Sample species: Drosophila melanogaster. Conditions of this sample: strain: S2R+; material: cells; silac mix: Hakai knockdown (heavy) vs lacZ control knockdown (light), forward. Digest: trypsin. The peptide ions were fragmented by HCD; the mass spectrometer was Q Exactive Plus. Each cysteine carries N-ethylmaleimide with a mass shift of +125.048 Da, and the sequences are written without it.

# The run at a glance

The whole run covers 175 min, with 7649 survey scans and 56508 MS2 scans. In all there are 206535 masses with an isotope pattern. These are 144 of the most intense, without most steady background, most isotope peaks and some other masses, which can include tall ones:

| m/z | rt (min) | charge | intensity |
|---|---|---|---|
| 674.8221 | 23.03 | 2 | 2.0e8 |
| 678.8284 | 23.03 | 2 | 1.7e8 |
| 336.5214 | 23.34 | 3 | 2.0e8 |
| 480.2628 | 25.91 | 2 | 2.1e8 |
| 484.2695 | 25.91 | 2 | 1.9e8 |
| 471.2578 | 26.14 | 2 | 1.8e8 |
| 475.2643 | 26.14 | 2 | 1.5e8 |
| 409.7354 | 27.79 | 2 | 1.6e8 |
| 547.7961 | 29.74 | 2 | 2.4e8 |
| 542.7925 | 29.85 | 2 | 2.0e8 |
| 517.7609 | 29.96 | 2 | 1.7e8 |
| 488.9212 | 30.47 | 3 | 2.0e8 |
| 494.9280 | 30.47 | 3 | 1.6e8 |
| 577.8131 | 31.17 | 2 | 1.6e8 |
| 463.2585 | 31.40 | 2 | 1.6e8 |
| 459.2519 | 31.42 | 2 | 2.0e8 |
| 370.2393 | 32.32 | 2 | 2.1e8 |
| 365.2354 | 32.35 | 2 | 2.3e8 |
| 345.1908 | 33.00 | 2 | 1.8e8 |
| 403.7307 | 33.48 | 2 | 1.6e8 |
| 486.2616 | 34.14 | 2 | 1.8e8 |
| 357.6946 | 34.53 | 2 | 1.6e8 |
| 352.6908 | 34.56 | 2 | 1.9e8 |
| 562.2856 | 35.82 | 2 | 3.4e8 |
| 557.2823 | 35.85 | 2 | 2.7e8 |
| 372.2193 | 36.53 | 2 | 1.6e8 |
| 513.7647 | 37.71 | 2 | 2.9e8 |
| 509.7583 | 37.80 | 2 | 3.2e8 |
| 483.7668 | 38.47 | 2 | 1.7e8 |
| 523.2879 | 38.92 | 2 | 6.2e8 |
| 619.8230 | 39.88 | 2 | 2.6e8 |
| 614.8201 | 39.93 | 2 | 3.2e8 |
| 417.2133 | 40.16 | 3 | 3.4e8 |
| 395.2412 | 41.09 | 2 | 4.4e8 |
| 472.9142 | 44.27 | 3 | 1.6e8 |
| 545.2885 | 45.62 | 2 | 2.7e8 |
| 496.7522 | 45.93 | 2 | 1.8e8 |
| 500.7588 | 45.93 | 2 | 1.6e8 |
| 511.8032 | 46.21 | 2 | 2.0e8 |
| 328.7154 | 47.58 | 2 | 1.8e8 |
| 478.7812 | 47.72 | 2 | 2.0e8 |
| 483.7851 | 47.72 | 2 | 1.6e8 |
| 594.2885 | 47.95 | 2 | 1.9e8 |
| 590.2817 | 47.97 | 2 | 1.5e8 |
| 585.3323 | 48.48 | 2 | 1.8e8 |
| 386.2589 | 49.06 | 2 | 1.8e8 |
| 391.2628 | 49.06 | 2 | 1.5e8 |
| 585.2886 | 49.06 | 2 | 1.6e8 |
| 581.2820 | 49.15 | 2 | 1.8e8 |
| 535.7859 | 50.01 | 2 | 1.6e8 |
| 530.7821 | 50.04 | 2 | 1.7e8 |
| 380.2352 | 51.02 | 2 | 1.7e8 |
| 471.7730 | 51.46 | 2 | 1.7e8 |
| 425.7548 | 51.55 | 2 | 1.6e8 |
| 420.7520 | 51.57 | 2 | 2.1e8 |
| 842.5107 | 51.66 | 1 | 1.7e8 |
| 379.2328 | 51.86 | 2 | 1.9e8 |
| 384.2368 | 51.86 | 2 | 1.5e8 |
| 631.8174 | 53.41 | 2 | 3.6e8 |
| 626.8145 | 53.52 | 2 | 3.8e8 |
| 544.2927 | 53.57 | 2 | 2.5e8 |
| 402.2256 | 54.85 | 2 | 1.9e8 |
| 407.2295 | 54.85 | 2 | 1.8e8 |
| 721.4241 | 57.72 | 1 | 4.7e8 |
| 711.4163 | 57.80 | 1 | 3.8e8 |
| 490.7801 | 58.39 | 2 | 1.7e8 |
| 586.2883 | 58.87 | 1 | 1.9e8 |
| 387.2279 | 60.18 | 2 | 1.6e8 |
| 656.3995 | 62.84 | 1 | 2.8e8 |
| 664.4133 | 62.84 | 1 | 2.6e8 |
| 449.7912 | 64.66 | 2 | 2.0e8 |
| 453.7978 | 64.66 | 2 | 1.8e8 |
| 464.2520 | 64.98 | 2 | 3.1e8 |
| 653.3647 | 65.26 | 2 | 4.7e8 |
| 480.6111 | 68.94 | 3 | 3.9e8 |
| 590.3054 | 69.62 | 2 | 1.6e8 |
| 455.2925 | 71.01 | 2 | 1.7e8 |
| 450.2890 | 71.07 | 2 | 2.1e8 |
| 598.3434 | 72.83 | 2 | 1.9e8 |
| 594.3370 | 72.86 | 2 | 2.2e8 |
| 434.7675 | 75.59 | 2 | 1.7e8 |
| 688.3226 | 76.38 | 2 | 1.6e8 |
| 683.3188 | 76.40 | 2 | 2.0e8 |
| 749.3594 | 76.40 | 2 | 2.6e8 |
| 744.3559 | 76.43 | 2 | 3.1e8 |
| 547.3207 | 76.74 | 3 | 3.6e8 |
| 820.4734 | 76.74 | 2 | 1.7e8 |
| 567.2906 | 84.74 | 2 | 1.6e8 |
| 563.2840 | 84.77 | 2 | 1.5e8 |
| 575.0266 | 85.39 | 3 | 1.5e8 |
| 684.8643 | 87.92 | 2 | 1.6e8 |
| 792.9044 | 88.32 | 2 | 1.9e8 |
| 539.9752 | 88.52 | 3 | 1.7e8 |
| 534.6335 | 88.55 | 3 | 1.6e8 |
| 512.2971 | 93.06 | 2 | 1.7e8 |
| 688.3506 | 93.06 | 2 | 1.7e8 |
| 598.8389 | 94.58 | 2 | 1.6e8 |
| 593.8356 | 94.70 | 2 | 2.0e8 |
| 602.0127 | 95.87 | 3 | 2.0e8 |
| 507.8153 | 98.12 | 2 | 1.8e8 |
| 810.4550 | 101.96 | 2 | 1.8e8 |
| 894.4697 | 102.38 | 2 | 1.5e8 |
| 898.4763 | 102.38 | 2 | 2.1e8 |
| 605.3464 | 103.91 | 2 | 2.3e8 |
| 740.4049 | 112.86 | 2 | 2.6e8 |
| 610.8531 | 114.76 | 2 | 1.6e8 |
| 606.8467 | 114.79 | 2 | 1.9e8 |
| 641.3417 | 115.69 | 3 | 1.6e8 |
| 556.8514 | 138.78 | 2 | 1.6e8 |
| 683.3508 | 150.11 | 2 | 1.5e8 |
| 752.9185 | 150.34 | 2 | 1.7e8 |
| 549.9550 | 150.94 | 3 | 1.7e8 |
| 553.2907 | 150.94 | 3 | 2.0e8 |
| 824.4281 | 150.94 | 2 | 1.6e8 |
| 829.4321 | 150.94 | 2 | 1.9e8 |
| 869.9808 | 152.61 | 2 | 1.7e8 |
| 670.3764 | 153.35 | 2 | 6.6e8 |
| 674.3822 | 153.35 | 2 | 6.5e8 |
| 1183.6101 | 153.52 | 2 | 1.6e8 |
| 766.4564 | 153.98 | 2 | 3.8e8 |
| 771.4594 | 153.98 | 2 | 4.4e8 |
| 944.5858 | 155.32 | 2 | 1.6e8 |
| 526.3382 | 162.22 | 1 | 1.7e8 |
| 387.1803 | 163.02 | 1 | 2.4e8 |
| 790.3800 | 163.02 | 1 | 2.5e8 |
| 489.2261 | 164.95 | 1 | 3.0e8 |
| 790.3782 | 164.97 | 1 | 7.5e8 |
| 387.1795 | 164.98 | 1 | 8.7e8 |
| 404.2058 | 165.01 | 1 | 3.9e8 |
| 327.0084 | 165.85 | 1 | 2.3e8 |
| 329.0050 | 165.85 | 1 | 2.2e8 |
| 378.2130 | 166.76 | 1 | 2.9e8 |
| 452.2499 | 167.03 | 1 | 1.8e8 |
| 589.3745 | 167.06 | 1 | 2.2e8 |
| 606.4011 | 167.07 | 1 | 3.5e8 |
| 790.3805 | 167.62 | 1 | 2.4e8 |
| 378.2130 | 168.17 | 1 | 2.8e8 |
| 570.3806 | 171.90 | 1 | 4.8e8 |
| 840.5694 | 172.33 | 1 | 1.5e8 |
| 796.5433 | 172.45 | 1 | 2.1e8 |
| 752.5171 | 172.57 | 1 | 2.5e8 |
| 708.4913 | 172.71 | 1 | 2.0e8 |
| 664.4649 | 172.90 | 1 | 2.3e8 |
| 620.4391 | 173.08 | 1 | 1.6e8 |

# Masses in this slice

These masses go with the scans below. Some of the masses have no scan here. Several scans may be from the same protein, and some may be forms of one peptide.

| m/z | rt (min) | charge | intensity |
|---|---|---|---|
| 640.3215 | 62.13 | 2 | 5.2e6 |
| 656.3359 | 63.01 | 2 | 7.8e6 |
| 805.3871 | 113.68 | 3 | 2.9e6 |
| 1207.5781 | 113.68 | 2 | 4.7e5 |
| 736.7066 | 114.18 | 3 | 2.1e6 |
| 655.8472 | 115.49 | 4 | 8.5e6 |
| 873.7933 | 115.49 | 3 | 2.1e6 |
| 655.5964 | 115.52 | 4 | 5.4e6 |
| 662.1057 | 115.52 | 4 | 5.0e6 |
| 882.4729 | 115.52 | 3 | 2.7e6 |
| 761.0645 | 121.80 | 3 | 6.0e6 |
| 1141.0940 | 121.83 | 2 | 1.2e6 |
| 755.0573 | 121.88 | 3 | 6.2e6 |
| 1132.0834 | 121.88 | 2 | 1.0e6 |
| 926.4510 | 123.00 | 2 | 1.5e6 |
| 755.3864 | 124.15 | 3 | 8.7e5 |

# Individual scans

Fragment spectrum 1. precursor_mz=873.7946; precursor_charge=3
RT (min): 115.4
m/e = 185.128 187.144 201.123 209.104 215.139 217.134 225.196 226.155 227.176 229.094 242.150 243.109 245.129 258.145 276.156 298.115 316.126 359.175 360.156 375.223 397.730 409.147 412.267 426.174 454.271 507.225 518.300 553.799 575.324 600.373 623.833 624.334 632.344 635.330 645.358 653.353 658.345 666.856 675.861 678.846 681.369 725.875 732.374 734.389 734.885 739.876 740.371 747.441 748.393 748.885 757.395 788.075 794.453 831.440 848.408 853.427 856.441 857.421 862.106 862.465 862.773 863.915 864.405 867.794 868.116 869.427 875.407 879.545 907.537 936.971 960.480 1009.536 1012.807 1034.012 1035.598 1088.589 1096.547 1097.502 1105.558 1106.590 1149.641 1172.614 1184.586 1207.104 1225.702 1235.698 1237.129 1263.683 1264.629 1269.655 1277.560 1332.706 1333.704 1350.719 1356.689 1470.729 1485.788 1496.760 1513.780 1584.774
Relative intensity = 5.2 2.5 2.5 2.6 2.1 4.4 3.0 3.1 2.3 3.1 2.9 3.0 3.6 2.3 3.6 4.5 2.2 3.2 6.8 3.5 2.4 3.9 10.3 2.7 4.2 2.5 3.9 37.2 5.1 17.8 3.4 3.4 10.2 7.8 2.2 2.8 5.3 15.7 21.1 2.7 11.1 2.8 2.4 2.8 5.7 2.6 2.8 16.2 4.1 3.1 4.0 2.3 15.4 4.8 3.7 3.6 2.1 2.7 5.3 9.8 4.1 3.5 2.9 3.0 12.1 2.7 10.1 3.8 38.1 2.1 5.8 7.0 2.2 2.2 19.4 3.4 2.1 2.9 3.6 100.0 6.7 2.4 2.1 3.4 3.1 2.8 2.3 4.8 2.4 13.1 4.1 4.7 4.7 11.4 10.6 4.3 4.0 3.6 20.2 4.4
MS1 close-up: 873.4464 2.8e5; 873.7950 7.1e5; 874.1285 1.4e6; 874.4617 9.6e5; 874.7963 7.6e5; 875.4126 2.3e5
Fragment assignments:
276.156  y2 +EK
375.223  y3 +V
600.373  y5 +PK
747.441  y6 +F
862.465  y7 +D
1009.536  y8 +F
1106.590  y9 +P
553.799  y9^2
1269.655  y10 +Y
635.330  y10^2
1356.689  y11 +S
678.846  y11^2
1470.729  y12 +N
1584.774  y13 +N
185.128  b2 +AL
412.267  b4 +AR
681.369  b7 +PGD
794.453  b8 +L
397.730  b8^2
907.537  b9 +I
454.271  b9^2
1035.598  b10 +Q
518.300  b10^2
1149.641  b11 +N
575.324  b11^2
1263.683  b12 +N
632.344  b12^2
1350.719  b13 +S
675.861  b13^2
1513.780  b14 +Y
757.395  b14^2
936.971  b17^2 +PFD
1172.614  b21^2
1237.129  b22^2 +E
258.145  y2-18
1088.589  y9-18
848.408  y14-17^2
623.833  b12-17^2
1332.706  b13-18
666.856  b13-18^2
1496.760  b14-17
748.393  b14-18^2
748.885  b14-17^2
879.545  a9
1485.788  a14
867.794  precursor-18^3
868.116  precursor-17^3
217.134  internal-PF-28
226.155  internal-PK
227.176  internal-LI
229.094  internal-NN
242.150  internal-IQ
243.109  internal-QN
245.129  internal-PF
298.115  internal-NNS-18
316.126  internal-NNS
360.156  internal-PFD
507.225  internal-PFDF
624.334  internal-PGDLIQ
732.374  internal-PFDFPK
1333.704  b13-18 iso1
Matches:
1. ALARPGDLIQNNSYPFDFPKVEK | confident
Source protein: Vacuolar protein sorting-associated protein 26 (Vps26, Q9W552)

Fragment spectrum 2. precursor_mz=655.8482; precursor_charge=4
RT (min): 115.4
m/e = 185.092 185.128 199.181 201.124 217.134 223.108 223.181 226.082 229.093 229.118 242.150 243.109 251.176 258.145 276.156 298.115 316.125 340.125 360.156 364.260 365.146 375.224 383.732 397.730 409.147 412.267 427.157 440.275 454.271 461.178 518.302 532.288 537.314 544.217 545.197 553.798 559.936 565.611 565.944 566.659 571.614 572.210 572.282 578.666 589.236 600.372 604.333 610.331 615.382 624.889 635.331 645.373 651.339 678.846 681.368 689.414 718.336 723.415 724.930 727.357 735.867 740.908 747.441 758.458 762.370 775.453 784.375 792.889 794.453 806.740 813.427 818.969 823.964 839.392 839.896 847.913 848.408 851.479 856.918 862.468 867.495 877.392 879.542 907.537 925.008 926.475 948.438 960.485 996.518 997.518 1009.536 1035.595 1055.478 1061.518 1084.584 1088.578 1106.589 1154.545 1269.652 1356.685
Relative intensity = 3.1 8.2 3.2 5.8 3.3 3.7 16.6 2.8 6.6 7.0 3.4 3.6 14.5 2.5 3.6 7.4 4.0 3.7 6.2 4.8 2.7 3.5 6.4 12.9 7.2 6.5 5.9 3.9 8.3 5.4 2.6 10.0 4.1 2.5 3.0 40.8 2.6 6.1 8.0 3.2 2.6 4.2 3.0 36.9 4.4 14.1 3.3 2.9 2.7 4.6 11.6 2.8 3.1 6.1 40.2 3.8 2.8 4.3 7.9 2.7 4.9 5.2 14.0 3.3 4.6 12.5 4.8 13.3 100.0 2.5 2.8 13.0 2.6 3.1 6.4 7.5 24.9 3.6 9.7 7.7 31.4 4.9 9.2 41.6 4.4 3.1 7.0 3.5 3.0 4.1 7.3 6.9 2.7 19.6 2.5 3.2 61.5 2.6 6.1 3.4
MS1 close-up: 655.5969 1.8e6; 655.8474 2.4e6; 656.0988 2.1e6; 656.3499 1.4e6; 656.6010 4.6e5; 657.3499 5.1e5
Fragment assignments:
276.156  y2 +EK
375.224  y3 +V
600.372  y5 +PK
747.441  y6 +F
862.468  y7 +D
1009.536  y8 +F
1106.589  y9 +P
553.798  y9^2
1269.652  y10 +Y
635.331  y10^2
1356.685  y11 +S
678.846  y11^2
735.867  y12^2 +N
792.889  y13^2 +N
856.918  y14^2 +Q
571.614  y14^3
185.128  b2 +AL
412.267  b4 +AR
681.368  b7 +PGD
794.453  b8 +L
397.730  b8^2
907.537  b9 +I
454.271  b9^2
1035.595  b10 +Q
518.302  b10^2
258.145  y2-18
1088.578  y9-18
727.357  y12-17^2
784.375  y13-17^2
847.913  y14-18^2
848.408  y14-17^2
879.542  a9
651.339  precursor-17^4
201.124  internal-DL-28
229.093  internal-NN
229.118  internal-DL
242.150  internal-IQ
243.109  internal-QN
298.115  internal-NNS-18
316.125  internal-NNS
360.156  internal-PFD
365.146  internal-NSY
Matches:
1. ALARPGDLIQNNSYPFDFPKVEK picked at isotope +1 | confident
Source protein: Vacuolar protein sorting-associated protein 26 (Vps26, Q9W552)

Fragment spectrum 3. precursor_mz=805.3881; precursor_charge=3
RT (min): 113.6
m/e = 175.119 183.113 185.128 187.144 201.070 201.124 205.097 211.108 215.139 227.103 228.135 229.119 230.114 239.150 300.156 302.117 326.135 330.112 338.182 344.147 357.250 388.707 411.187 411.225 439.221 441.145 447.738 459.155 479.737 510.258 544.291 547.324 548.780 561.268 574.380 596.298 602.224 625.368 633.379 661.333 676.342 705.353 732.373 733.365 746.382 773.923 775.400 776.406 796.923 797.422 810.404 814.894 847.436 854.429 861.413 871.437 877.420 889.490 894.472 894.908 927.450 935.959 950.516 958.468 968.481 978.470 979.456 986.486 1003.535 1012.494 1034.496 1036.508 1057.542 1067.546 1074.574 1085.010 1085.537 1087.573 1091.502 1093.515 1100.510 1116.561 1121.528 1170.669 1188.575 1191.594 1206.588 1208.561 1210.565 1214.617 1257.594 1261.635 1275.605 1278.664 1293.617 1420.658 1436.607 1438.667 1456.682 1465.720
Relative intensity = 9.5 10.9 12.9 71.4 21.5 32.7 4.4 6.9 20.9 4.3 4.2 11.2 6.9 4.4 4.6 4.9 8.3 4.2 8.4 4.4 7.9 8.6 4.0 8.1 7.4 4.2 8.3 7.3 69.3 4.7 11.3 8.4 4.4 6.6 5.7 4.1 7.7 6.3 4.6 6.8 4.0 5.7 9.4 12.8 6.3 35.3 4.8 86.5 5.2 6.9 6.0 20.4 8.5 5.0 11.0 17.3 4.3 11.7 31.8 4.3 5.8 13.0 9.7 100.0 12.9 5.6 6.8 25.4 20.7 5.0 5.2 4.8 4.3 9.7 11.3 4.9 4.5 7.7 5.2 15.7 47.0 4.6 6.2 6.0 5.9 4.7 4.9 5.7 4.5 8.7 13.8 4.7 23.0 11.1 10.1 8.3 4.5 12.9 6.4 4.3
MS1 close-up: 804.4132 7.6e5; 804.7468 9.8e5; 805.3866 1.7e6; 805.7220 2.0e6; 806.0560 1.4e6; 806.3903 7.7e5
Fragment assignments:
357.250  y3 +PIK
732.373  y6 +M[Oxidation]NN
861.413  y7 +E
958.468  y8 +P
479.737  y8^2
1121.528  y9 +Y
561.268  y9^2
1208.561  y10 +S
1436.607  y11 +C
979.456  y16^2
1093.515  y18^2 +DI
229.119  b2 +EV
344.147  b3 +D
1206.588  b10
1293.617  b11 +S
1456.682  b12 +Y
894.472  y8-64
447.738  y8-64^2
1085.010  y18-17^2
211.108  b2-18
326.135  b3-18
439.221  b4-18
510.258  b5-18
746.382  b7-18
847.436  b8-18
1188.575  b10-18
1275.605  b11-18
1438.667  b12-18
201.124  a2
300.156  internal-DIA
602.224  internal-PEM[Oxidation]NN
Matches:
1. EVDIAVHTLCSYPEM[Oxidation]NNPIK | confident
Source protein: Vacuolar protein sorting-associated protein 26 (Vps26, Q9W552)
Probably co-isolated: QKPM[Oxidation]EIAGYVGFANLPNQVYR/3 at m/z 804.41, with y1 175.119, y2 338.182, y6 776.406, b8 871.437, y7 889.490, y8 1003.535, b9 1034.496, y9 1074.574, y11 1278.664

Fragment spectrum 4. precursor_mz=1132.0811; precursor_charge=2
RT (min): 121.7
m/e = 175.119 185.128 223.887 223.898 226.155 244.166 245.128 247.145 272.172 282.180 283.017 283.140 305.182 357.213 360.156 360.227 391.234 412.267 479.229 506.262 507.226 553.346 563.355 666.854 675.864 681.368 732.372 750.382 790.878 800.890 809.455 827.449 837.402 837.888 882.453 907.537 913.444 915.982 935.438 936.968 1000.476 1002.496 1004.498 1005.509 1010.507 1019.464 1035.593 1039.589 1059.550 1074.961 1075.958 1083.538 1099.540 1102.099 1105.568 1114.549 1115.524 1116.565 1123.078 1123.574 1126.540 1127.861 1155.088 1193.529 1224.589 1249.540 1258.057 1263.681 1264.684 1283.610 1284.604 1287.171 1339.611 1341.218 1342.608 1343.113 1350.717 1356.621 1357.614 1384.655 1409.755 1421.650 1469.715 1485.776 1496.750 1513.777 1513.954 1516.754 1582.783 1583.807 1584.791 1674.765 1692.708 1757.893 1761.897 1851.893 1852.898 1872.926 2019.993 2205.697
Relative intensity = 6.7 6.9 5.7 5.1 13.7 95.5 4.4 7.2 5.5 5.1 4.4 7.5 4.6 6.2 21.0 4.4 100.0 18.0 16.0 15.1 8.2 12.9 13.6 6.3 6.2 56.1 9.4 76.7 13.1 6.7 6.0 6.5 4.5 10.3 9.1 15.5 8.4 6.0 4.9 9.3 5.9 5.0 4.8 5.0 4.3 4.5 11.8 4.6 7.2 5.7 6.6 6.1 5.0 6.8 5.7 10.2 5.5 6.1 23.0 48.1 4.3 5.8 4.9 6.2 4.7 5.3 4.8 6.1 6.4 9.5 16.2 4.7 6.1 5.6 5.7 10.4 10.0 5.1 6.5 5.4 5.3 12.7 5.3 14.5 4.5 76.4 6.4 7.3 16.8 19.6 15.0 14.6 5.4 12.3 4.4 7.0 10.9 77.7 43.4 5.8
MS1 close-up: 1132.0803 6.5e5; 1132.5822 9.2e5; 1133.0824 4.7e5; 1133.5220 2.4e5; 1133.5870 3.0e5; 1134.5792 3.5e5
Compared with scan 1, this peptide measures about 356.21 Da lighter. Shared peaks include that scan's b7, b9, b10, b12, b13, b13^2, b14 and b17^2. Shifted by that mass: scan 1's y5 to 244.166 (y2 here), y6 to 391.234 (y3 here), y7 to 506.262 (y4 here), y9 to 750.382 (y6 here), y10 to 913.444 (y7 here).
Fragment assignments:
244.166  y2 +PK
391.234  y3 +F
506.262  y4 +D
750.382  y6 +PF
913.444  y7 +Y
1000.476  y8 +S
1356.621  y11 +QNN
1469.715  y12 +I
1582.783  y13 +L
1851.893  y16 +PGD
1004.498  y17^2 +R
185.128  b2 +AL
412.267  b4 +AR
681.368  b7 +PGD
907.537  b9 +LI
1035.593  b10 +Q
1263.681  b12 +NN
1350.717  b13 +S
675.864  b13^2
1513.777  b14 +Y
1757.893  b16 +PF
1872.926  b17 +D
936.968  b17^2
2019.993  b18 +F
1010.507  b18^2
226.155  y2-18
732.372  y6-18
1339.611  y11-17
666.854  b13-18^2
1496.750  b14-17
1485.776  a14
1123.078  precursor-18^2
1123.574  precursor-17^2
245.128  internal-PF
360.156  internal-PFD
507.226  internal-PFDF
1264.684  b12 iso1
1357.614  y11 iso1
1852.898  y16 iso1
Matches:
1. ALARPGDLIQNNSYPFDFPK | confident
Source protein: Vacuolar protein sorting-associated protein 26 (Vps26, Q9W552)

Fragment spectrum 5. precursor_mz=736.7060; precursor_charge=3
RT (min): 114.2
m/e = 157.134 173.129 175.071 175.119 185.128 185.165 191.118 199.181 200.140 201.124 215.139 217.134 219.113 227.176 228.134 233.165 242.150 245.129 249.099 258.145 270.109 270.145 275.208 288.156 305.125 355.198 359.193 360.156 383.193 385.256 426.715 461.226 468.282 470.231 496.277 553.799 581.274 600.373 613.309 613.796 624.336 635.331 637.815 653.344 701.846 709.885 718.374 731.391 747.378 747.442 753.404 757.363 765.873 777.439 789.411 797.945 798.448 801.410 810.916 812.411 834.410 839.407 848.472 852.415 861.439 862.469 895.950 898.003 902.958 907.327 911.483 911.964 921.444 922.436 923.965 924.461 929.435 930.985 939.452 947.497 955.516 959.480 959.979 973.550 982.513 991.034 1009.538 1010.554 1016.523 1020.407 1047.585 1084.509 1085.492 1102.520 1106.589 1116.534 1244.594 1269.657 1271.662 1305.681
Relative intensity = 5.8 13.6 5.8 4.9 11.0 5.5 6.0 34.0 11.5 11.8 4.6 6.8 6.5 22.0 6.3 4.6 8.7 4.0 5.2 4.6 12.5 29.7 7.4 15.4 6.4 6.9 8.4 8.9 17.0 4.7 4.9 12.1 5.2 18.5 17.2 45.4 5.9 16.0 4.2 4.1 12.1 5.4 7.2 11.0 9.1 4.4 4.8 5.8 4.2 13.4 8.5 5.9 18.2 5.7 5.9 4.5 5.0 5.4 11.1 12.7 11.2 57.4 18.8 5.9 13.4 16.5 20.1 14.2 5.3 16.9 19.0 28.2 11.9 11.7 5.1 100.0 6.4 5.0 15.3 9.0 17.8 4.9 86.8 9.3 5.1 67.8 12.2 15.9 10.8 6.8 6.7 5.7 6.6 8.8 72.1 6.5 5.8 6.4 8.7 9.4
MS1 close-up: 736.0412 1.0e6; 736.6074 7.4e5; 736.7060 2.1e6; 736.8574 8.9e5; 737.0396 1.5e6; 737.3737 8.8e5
Relative to scan 1, the neutral mass is about 411.27 Da lighter. The peaks in common include that scan's y5, y6, y7, y8, y9, y9^2, y10 and y10^2. Shifted by that mass: scan 1's b7 to 270.109 (b3 here), b8 to 383.193 (b4 here), b9 to 496.277 (b5 here), b10 to 624.336 (b6 here), b12 to 852.415 (b8 here).
Fragment assignments:
600.373  y5
747.442  y6 +F
862.469  y7 +D
1009.538  y8 +F
1106.589  y9 +P
553.799  y9^2
1269.657  y10 +Y
635.331  y10^2
270.109  b3 +PGD
383.193  b4 +L
496.277  b5 +I
624.336  b6 +Q
852.415  b8 +NN
939.452  b9 +S
1102.520  b10 +Y
258.145  y2-18
834.410  b8-18
921.444  b9-18
922.436  b9-17
1084.509  b10-18
1085.492  b10-17
355.198  a4
468.282  a5
360.156  internal-PFD
Matches:
1. PGDLIQNNSYPFDFPKVEK | confident
Source protein: Vacuolar protein sorting-associated protein 26 (Vps26, Q9W552)

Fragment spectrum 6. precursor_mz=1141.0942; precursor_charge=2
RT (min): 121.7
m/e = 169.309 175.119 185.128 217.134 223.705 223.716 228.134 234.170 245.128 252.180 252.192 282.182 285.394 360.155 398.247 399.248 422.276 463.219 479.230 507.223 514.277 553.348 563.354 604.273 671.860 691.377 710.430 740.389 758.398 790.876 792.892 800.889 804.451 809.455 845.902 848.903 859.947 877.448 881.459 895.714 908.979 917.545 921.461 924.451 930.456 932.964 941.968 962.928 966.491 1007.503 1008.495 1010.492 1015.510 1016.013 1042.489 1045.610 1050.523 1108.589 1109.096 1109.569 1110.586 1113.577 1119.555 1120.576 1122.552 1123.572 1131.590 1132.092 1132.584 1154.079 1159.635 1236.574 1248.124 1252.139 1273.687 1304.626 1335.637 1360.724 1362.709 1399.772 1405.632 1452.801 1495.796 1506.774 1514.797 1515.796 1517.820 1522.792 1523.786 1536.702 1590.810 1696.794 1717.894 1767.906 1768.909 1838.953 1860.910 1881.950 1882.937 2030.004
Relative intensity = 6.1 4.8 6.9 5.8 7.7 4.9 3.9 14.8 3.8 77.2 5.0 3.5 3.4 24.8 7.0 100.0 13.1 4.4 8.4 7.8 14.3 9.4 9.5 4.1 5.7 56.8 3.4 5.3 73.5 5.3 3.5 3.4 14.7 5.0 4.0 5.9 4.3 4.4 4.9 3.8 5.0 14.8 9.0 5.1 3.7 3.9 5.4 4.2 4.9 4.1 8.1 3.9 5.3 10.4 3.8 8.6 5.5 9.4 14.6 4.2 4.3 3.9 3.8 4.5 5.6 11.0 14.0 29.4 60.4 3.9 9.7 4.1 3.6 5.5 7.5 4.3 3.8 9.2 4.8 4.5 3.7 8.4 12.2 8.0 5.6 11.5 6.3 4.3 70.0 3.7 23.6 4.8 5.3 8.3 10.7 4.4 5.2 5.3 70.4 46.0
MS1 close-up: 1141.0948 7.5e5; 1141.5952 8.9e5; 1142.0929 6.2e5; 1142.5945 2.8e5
Fragment assignments:
252.180  y2 +PK[Label:13C(6)15N(2)]
399.248  y3 +F
514.277  y4 +D
758.398  y6 +PF
921.461  y7 +Y
1008.495  y8 +S
1236.574  y10 +NN
1590.810  y13 +LIQ
930.456  y16^2 +PGD
185.128  b2 +AL
422.276  b4 +AR[Label:13C(6)15N(4)]
691.377  b7 +PGD
804.451  b8 +L
917.545  b9 +I
1045.610  b10 +Q
1159.635  b11 +N
1273.687  b12 +N
1360.724  b13 +S
1523.786  b14 +Y
1767.906  b16 +PF
1882.937  b17 +D
941.968  b17^2
2030.004  b18 +F
1015.510  b18^2
234.170  y2-18
740.389  y6-18
671.860  b13-18^2
1506.774  b14-17
932.964  b17-18^2
1495.796  a14
1132.092  precursor-18^2
1132.584  precursor-17^2
217.134  internal-PF-28
245.128  internal-PF
360.155  internal-PFD
507.223  internal-PFDF
1016.013  b18^2 iso1
1768.909  b16 iso1
Matches:
1. ALAR[Label:13C(6)15N(4)]PGDLIQNNSYPFDFPK[Label:13C(6)15N(2)] | confident
Source protein: Vacuolar protein sorting-associated protein 26 (Vps26, Q9W552)

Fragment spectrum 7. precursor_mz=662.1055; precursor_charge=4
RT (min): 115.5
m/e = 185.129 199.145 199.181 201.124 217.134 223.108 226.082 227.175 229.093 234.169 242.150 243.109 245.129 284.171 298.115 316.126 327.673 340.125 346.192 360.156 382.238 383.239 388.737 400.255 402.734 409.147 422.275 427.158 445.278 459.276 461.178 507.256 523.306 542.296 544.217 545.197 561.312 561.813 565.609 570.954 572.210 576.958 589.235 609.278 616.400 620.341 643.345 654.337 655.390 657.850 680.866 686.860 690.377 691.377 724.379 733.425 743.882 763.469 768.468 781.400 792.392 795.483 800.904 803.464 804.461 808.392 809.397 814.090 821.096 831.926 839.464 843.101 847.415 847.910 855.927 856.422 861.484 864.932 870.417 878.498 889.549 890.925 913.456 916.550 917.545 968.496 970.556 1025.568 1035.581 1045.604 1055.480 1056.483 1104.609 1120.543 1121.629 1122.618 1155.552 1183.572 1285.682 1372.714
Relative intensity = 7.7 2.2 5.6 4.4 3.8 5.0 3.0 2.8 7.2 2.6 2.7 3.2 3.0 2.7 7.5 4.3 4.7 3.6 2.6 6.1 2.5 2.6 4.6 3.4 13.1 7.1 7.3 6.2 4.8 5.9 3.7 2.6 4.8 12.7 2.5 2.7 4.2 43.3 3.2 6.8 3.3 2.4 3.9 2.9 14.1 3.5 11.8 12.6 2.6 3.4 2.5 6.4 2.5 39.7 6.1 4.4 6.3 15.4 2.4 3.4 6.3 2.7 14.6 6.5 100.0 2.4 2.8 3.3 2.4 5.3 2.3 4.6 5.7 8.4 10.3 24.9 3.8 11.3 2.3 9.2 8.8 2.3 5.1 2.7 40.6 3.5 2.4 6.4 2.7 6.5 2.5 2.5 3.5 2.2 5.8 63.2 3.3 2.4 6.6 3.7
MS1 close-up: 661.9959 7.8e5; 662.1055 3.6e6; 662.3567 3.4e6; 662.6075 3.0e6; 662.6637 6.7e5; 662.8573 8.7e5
Compared with scan 6, the neutral mass is about 364.22 Da heavier. Recurring here: scan 6's b2, b4, b7, b8, b9 and b10. Shifted by that mass: scan 6's y2 to 616.400 (y5 here), y3 to 763.469 (y6 here), y4 to 878.498 (y7 here), y6 to 1122.618 (y9 here), y7 to 1285.682 (y10 here).
Fragment assignments:
284.171  y2 +EK[Label:13C(6)15N(2)]
383.239  y3 +V
616.400  y5 +PK[Label:13C(6)15N(2)]
763.469  y6 +F
382.238  y6^2
878.498  y7 +D
1025.568  y8 +F
1122.618  y9 +P
561.813  y9^2
1285.682  y10 +Y
643.345  y10^2
1372.714  y11 +S
686.860  y11^2
743.882  y12^2 +N
800.904  y13^2 +N
864.932  y14^2 +Q
576.958  y14^3
821.096  y21^3
185.129  b2 +AL
422.275  b4 +AR[Label:13C(6)15N(4)]
691.377  b7 +PGD
346.192  b7^2
804.461  b8 +L
402.734  b8^2
917.545  b9 +I
459.276  b9^2
1045.604  b10 +Q
523.306  b10^2
680.866  b13^2 +NNS
1104.609  y9-18
792.392  y13-17^2
855.927  y14-18^2
856.422  y14-17^2
889.549  a9
657.850  precursor-17^4
199.181  internal-LI-28
217.134  internal-PF-28
227.175  internal-LI
229.093  internal-NN
234.169  internal-PK[Label:13C(6)15N(2)]
242.150  internal-IQ
243.109  internal-QN
245.129  internal-PF
298.115  internal-NNS-18
316.126  internal-NNS
360.156  internal-PFD
Matches:
1. ALAR[Label:13C(6)15N(4)]PGDLIQNNSYPFDFPK[Label:13C(6)15N(2)]VEK[Label:13C(6)15N(2)] | confident
Source protein: Vacuolar protein sorting-associated protein 26 (Vps26, Q9W552)

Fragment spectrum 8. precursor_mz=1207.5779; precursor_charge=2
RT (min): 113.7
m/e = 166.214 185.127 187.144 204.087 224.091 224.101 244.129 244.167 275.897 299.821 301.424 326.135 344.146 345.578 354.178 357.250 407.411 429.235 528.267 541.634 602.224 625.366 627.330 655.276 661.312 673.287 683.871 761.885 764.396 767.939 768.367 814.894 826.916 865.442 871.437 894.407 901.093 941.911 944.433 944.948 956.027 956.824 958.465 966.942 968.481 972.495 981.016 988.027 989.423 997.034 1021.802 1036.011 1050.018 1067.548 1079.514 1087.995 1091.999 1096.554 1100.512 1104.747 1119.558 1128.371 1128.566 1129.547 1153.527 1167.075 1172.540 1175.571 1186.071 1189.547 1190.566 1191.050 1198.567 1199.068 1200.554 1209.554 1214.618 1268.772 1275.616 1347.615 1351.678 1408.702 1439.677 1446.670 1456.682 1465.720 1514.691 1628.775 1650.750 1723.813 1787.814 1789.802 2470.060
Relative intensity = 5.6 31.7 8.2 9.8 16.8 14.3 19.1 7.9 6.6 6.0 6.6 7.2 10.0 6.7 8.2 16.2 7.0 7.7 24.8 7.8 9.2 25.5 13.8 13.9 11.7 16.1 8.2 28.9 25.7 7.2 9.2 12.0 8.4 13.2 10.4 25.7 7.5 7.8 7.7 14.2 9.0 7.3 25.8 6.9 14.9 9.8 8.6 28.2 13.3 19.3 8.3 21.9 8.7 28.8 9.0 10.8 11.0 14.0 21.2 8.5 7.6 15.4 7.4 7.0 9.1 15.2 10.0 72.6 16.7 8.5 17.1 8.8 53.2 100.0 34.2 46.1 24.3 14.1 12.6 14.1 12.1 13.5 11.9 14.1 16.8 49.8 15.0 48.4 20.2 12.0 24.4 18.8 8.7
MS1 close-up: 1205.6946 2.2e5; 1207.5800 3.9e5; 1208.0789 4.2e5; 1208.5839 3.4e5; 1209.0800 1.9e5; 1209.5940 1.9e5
Same neutral mass as scan 3, in a different charge state and at about the same time. The peaks in common include that scan's b3, b12, y3 and y8.
Fragment assignments:
357.250  y3 +PIK
958.465  y8
1650.750  y13
1787.814  y14 +H
894.407  y14^2
1036.011  y17^2 +IAV
344.146  b3 +EVD
528.267  b5 +IA
627.330  b6 +V
764.396  b7 +H
865.442  b8 +T
1456.682  b12
1723.813  y14-64
326.135  b3-18
1275.616  b11-18
768.367  b13-18^2
1175.571  precursor-64^2
1198.567  precursor-18^2
1199.068  precursor-17^2
602.224  internal-PEM[Oxidation]NN
Matches:
1. EVDIAVHTLCSYPEM[Oxidation]NNPIK | probable
Source protein: Vacuolar protein sorting-associated protein 26 (Vps26, Q9W552)

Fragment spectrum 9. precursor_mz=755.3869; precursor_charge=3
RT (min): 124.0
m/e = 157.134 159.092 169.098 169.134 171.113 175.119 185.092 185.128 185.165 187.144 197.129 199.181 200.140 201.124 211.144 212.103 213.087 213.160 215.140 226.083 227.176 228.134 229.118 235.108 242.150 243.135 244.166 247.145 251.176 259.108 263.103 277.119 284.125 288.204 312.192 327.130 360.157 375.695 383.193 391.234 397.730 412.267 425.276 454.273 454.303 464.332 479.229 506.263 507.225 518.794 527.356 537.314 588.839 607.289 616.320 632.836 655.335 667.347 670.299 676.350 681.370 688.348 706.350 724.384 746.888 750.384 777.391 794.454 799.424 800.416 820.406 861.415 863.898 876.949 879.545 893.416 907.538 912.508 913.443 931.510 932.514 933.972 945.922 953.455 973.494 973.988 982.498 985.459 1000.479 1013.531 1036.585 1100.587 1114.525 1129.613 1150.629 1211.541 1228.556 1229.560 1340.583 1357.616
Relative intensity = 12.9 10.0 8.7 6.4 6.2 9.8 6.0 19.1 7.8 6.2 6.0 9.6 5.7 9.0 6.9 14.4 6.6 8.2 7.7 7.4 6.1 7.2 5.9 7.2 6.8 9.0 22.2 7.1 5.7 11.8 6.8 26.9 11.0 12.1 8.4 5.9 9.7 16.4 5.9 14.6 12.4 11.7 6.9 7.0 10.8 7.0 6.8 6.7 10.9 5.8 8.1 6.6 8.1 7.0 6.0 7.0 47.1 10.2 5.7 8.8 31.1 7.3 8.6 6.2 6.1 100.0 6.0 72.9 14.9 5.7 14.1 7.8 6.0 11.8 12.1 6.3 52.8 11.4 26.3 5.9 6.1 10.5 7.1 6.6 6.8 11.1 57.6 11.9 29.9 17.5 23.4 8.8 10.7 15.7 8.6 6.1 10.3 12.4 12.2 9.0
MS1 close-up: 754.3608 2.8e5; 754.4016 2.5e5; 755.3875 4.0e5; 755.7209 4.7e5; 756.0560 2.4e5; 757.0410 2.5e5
Against scan 4, this peptide measures about 0.99 Da heavier. The peaks in common include scan 4's b7, b9, y2, y3, y4, y6, y7 and y8. Shifted by that mass, divided by the ion's charge: scan 4's b10 to 1036.585, b13^2 to 676.350, y11 to 1357.616.
Fragment assignments:
244.166  y2 +PK
391.234  y3 +F
506.263  y4 +D
750.384  y6 +PF
375.695  y6^2
913.443  y7 +Y
1000.479  y8 +S
1114.525  y9 +N
1228.556  y10 +N
1357.616  y11 +Q[Deamidated]
185.128  b2 +AL
412.267  b4 +AR
681.370  b7 +PGD
794.454  b8 +L
397.730  b8^2
907.538  b9 +I
454.273  b9^2
1036.585  b10 +Q[Deamidated]
518.794  b10^2
1150.629  b11 +N
632.836  b12^2 +N
676.350  b13^2 +S
1211.541  y10-17
1340.583  y11-17
670.299  y11-18^2
667.347  b13-18^2
157.134  a2
879.545  a9
199.181  internal-LI-28
201.124  internal-DL-28
215.140  internal-IQ[Deamidated]-28
227.176  internal-LI
229.118  internal-DL
235.108  internal-FD-28
243.135  internal-IQ[Deamidated]
263.103  internal-FD
360.157  internal-PFD
383.193  internal-PGDL
507.225  internal-PFDF
1229.560  y10 iso1
Matches:
1. ALARPGDLIQ[Deamidated]NNSYPFDFPK | probable
Source protein: Vacuolar protein sorting-associated protein 26 (Vps26, Q9W552)

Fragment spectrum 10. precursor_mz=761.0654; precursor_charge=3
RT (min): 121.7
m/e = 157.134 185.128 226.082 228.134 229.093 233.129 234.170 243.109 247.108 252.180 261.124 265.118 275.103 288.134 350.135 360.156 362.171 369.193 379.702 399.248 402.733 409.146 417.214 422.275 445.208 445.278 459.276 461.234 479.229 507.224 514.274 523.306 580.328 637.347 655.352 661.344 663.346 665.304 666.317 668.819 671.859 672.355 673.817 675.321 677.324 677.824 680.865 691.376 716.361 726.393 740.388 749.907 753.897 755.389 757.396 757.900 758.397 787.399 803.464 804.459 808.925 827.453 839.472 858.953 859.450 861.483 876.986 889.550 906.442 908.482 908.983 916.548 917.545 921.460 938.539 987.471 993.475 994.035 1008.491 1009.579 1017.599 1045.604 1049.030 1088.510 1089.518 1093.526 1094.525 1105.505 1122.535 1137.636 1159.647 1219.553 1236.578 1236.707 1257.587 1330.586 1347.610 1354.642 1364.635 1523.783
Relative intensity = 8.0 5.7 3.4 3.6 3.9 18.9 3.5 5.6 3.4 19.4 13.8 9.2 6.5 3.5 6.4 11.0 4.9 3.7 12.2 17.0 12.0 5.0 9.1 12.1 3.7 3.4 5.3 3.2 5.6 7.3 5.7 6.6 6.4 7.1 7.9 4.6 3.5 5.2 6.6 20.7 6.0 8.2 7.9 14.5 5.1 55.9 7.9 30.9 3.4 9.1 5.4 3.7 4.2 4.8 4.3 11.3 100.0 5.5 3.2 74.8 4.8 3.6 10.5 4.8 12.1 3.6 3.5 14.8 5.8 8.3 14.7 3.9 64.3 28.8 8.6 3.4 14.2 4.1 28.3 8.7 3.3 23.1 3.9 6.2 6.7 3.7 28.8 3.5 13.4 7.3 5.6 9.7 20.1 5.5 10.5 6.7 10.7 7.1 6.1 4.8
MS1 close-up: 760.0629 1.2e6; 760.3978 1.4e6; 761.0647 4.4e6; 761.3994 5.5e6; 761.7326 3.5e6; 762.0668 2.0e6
The same neutral mass as scan 6, in a different charge state and at about the same time. Shared peaks include scan 6's b14, y2, y3, y4, y6, y7, y8 and y10.
Fragment assignments:
252.180  y2 +PK[Label:13C(6)15N(2)]
399.248  y3 +F
514.274  y4 +D
661.344  y5 +F
758.397  y6 +P
379.702  y6^2
921.460  y7 +Y
461.234  y7^2
1008.491  y8 +S
1122.535  y9 +N
1236.578  y10 +N
1364.635  y11 +Q
1049.030  y18^2
185.128  b2 +AL
422.275  b4 +AR[Label:13C(6)15N(4)]
691.376  b7 +PGD
804.459  b8 +L
402.733  b8^2
917.545  b9 +I
459.276  b9^2
1045.604  b10 +Q
523.306  b10^2
1159.647  b11 +N
580.328  b11^2
637.347  b12^2 +N
680.865  b13^2 +S
1523.783  b14 +Y
234.170  y2-18
740.388  y6-18
1105.505  y9-17
1219.553  y10-17
1347.610  y11-17
673.817  y11-18^2
787.399  y13-17^2
671.859  b13-18^2
672.355  b13-17^2
157.134  a2
889.550  a9
755.389  precursor-17^3
229.093  internal-NN
233.129  internal-YP-28
243.109  internal-QN
261.124  internal-YP
360.156  internal-PFD
507.224  internal-PFDF
Matches:
1. ALAR[Label:13C(6)15N(4)]PGDLIQNNSYPFDFPK[Label:13C(6)15N(2)] | confident
Source protein: Vacuolar protein sorting-associated protein 26 (Vps26, Q9W552)

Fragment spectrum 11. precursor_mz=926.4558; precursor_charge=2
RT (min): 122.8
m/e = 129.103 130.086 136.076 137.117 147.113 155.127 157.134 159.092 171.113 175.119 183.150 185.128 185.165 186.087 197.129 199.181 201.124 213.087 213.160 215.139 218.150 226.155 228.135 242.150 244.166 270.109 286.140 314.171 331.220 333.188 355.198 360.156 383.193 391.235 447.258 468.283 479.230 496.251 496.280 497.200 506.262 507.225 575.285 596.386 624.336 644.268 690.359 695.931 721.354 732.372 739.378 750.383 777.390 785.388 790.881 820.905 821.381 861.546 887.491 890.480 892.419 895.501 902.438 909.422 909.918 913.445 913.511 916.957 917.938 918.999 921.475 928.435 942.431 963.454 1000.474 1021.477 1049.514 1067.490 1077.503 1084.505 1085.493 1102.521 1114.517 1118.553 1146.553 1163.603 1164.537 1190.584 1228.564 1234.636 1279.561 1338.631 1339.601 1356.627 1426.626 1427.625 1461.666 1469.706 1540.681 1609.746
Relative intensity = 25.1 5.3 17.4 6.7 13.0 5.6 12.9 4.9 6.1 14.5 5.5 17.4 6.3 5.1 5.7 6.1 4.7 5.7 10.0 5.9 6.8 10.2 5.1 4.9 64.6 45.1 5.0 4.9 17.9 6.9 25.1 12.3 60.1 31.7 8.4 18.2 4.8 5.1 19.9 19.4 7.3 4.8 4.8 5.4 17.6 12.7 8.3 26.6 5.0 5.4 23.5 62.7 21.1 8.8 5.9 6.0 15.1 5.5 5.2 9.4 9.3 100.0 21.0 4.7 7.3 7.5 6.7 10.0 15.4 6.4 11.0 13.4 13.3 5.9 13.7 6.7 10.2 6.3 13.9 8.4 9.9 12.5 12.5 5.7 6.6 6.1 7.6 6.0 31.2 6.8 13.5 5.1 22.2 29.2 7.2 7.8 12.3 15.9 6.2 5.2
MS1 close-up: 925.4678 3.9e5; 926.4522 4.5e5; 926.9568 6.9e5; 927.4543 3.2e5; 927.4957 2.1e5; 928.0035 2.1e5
Compared with scan 5, this peptide measures about 356.20 Da lighter. Shared peaks include that scan's b3, b4, b5, b6 and b10. Shifted by that mass: that scan's y5 to 244.166 (y2 here), y6 to 391.235 (y3 here), y7 to 506.262 (y4 here), y9 to 750.383 (y6 here), y10 to 913.445 (y7 here).
Fragment assignments:
147.113  y1 +K
244.166  y2 +P
391.235  y3 +F
506.262  y4 +D
750.383  y6 +PF
913.445  y7 +Y
1000.474  y8 +S
1114.517  y9 +N
1228.564  y10 +N
1356.627  y11 +Q
1469.706  y12 +I
270.109  b3 +PGD
383.193  b4 +L
496.280  b5 +I
624.336  b6 +Q
1102.521  b10
1461.666  b13 +PFD
129.103  y1-18
130.086  y1-17
226.155  y2-18
732.372  y6-18
1339.601  y11-17
721.354  b7-17
1084.505  b10-18
1085.493  b10-17
355.198  a4
468.283  a5
917.938  precursor-17^2
242.150  internal-IQ
286.140  internal-GDL
360.156  internal-PFD
507.225  internal-PFDF
136.076  imm(Y)
Matches:
1. PGDLIQNNSYPFDFPK | confident
Source protein: Vacuolar protein sorting-associated protein 26 (Vps26, Q9W552)

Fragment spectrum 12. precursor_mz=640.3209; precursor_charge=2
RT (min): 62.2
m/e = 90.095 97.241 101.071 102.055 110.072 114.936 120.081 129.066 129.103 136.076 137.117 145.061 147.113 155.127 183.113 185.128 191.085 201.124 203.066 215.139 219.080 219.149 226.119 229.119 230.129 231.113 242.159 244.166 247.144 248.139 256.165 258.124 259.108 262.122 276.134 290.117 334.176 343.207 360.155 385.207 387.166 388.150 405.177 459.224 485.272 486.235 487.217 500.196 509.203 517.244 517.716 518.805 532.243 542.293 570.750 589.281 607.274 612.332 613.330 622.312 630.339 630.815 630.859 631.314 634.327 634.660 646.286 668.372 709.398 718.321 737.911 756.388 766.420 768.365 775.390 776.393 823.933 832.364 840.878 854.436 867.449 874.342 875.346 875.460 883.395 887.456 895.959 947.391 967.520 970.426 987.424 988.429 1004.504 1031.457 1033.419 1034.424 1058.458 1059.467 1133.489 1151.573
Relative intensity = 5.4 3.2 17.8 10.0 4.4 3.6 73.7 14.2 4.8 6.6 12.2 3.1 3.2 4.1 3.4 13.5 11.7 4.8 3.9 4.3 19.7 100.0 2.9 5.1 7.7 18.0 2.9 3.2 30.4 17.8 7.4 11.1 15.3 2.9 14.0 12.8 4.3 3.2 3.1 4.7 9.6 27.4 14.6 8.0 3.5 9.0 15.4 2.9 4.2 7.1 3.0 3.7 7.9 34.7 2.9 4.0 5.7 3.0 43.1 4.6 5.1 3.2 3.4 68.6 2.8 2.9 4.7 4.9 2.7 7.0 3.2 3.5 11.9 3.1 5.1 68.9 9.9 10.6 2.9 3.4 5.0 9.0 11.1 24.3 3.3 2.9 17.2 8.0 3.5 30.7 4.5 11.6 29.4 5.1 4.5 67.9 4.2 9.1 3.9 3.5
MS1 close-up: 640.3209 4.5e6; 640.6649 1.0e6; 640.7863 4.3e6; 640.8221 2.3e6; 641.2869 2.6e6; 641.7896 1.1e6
Fragment assignments:
185.128  y1 +R[Label:13C(6)15N(4)]
485.272  y4 +SNV
542.293  y5 +G
613.330  y6 +A
776.393  y7 +Y
875.460  y8 +V
1004.504  y9 +E
1151.573  y10 +F
276.134  b2 +QF
405.177  b3 +E
258.124  b2-18
259.108  b2-17
387.166  b3-18
388.150  b3-17
486.235  b4-18
487.217  b4-17
101.071  a1
248.139  a2
631.314  precursor-18^2
129.066  internal-AG
145.061  internal-GS
201.124  internal-EV-28
229.119  internal-EV
334.176  internal-VYA
102.055  imm(E)
120.081  imm(F)
136.076  imm(Y)
Matches:
1. QFEVYAGSNVR[Label:13C(6)15N(4)] | confident
Source protein: Vacuolar protein sorting-associated protein 26 (Vps26, Q9W552)

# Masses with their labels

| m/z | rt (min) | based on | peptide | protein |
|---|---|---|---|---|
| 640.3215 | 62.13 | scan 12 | QFEVYAGSNVR[Label:13C(6)15N(4)] | Vps26 |
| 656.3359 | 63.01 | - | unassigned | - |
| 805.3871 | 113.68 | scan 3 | EVDIAVHTLCSYPEM[Oxidation]NNPIK | Vps26 |
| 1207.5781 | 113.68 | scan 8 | EVDIAVHTLCSYPEM[Oxidation]NNPIK | Vps26 |
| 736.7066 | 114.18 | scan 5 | PGDLIQNNSYPFDFPKVEK | Vps26 |
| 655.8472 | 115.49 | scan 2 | ALARPGDLIQNNSYPFDFPKVEK picked at isotope +1 | Vps26 |
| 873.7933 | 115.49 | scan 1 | ALARPGDLIQNNSYPFDFPKVEK | Vps26 |
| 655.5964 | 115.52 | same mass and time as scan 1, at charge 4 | ALARPGDLIQNNSYPFDFPKVEK | Vps26 |
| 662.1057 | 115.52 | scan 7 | ALAR[Label:13C(6)15N(4)]PGDLIQNNSYPFDFPK[Label:13C(6)15N(2)]VEK[Label:13C(6)15N(2)] | Vps26 |
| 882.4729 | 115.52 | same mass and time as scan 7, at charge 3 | ALAR[Label:13C(6)15N(4)]PGDLIQNNSYPFDFPK[Label:13C(6)15N(2)]VEK[Label:13C(6)15N(2)] | Vps26 |
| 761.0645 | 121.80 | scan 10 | ALAR[Label:13C(6)15N(4)]PGDLIQNNSYPFDFPK[Label:13C(6)15N(2)] | Vps26 |
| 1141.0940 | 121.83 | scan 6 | ALAR[Label:13C(6)15N(4)]PGDLIQNNSYPFDFPK[Label:13C(6)15N(2)] | Vps26 |
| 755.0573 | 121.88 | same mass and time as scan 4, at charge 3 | ALARPGDLIQNNSYPFDFPK | Vps26 |
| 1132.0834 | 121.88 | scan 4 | ALARPGDLIQNNSYPFDFPK | Vps26 |
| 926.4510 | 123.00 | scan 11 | PGDLIQNNSYPFDFPK | Vps26 |
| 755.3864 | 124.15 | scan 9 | ALARPGDLIQ[Deamidated]NNSYPFDFPK | Vps26 |

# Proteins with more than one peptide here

- Scans 1, 2, 3, 4, 5, 6, 7, 8, 9, 10, 11 and 12: 6 peptides of Vacuolar protein sorting-associated protein 26 (Vps26, Q9W552). These scans cover residues 91-124 and 143-162 of its 478 residues.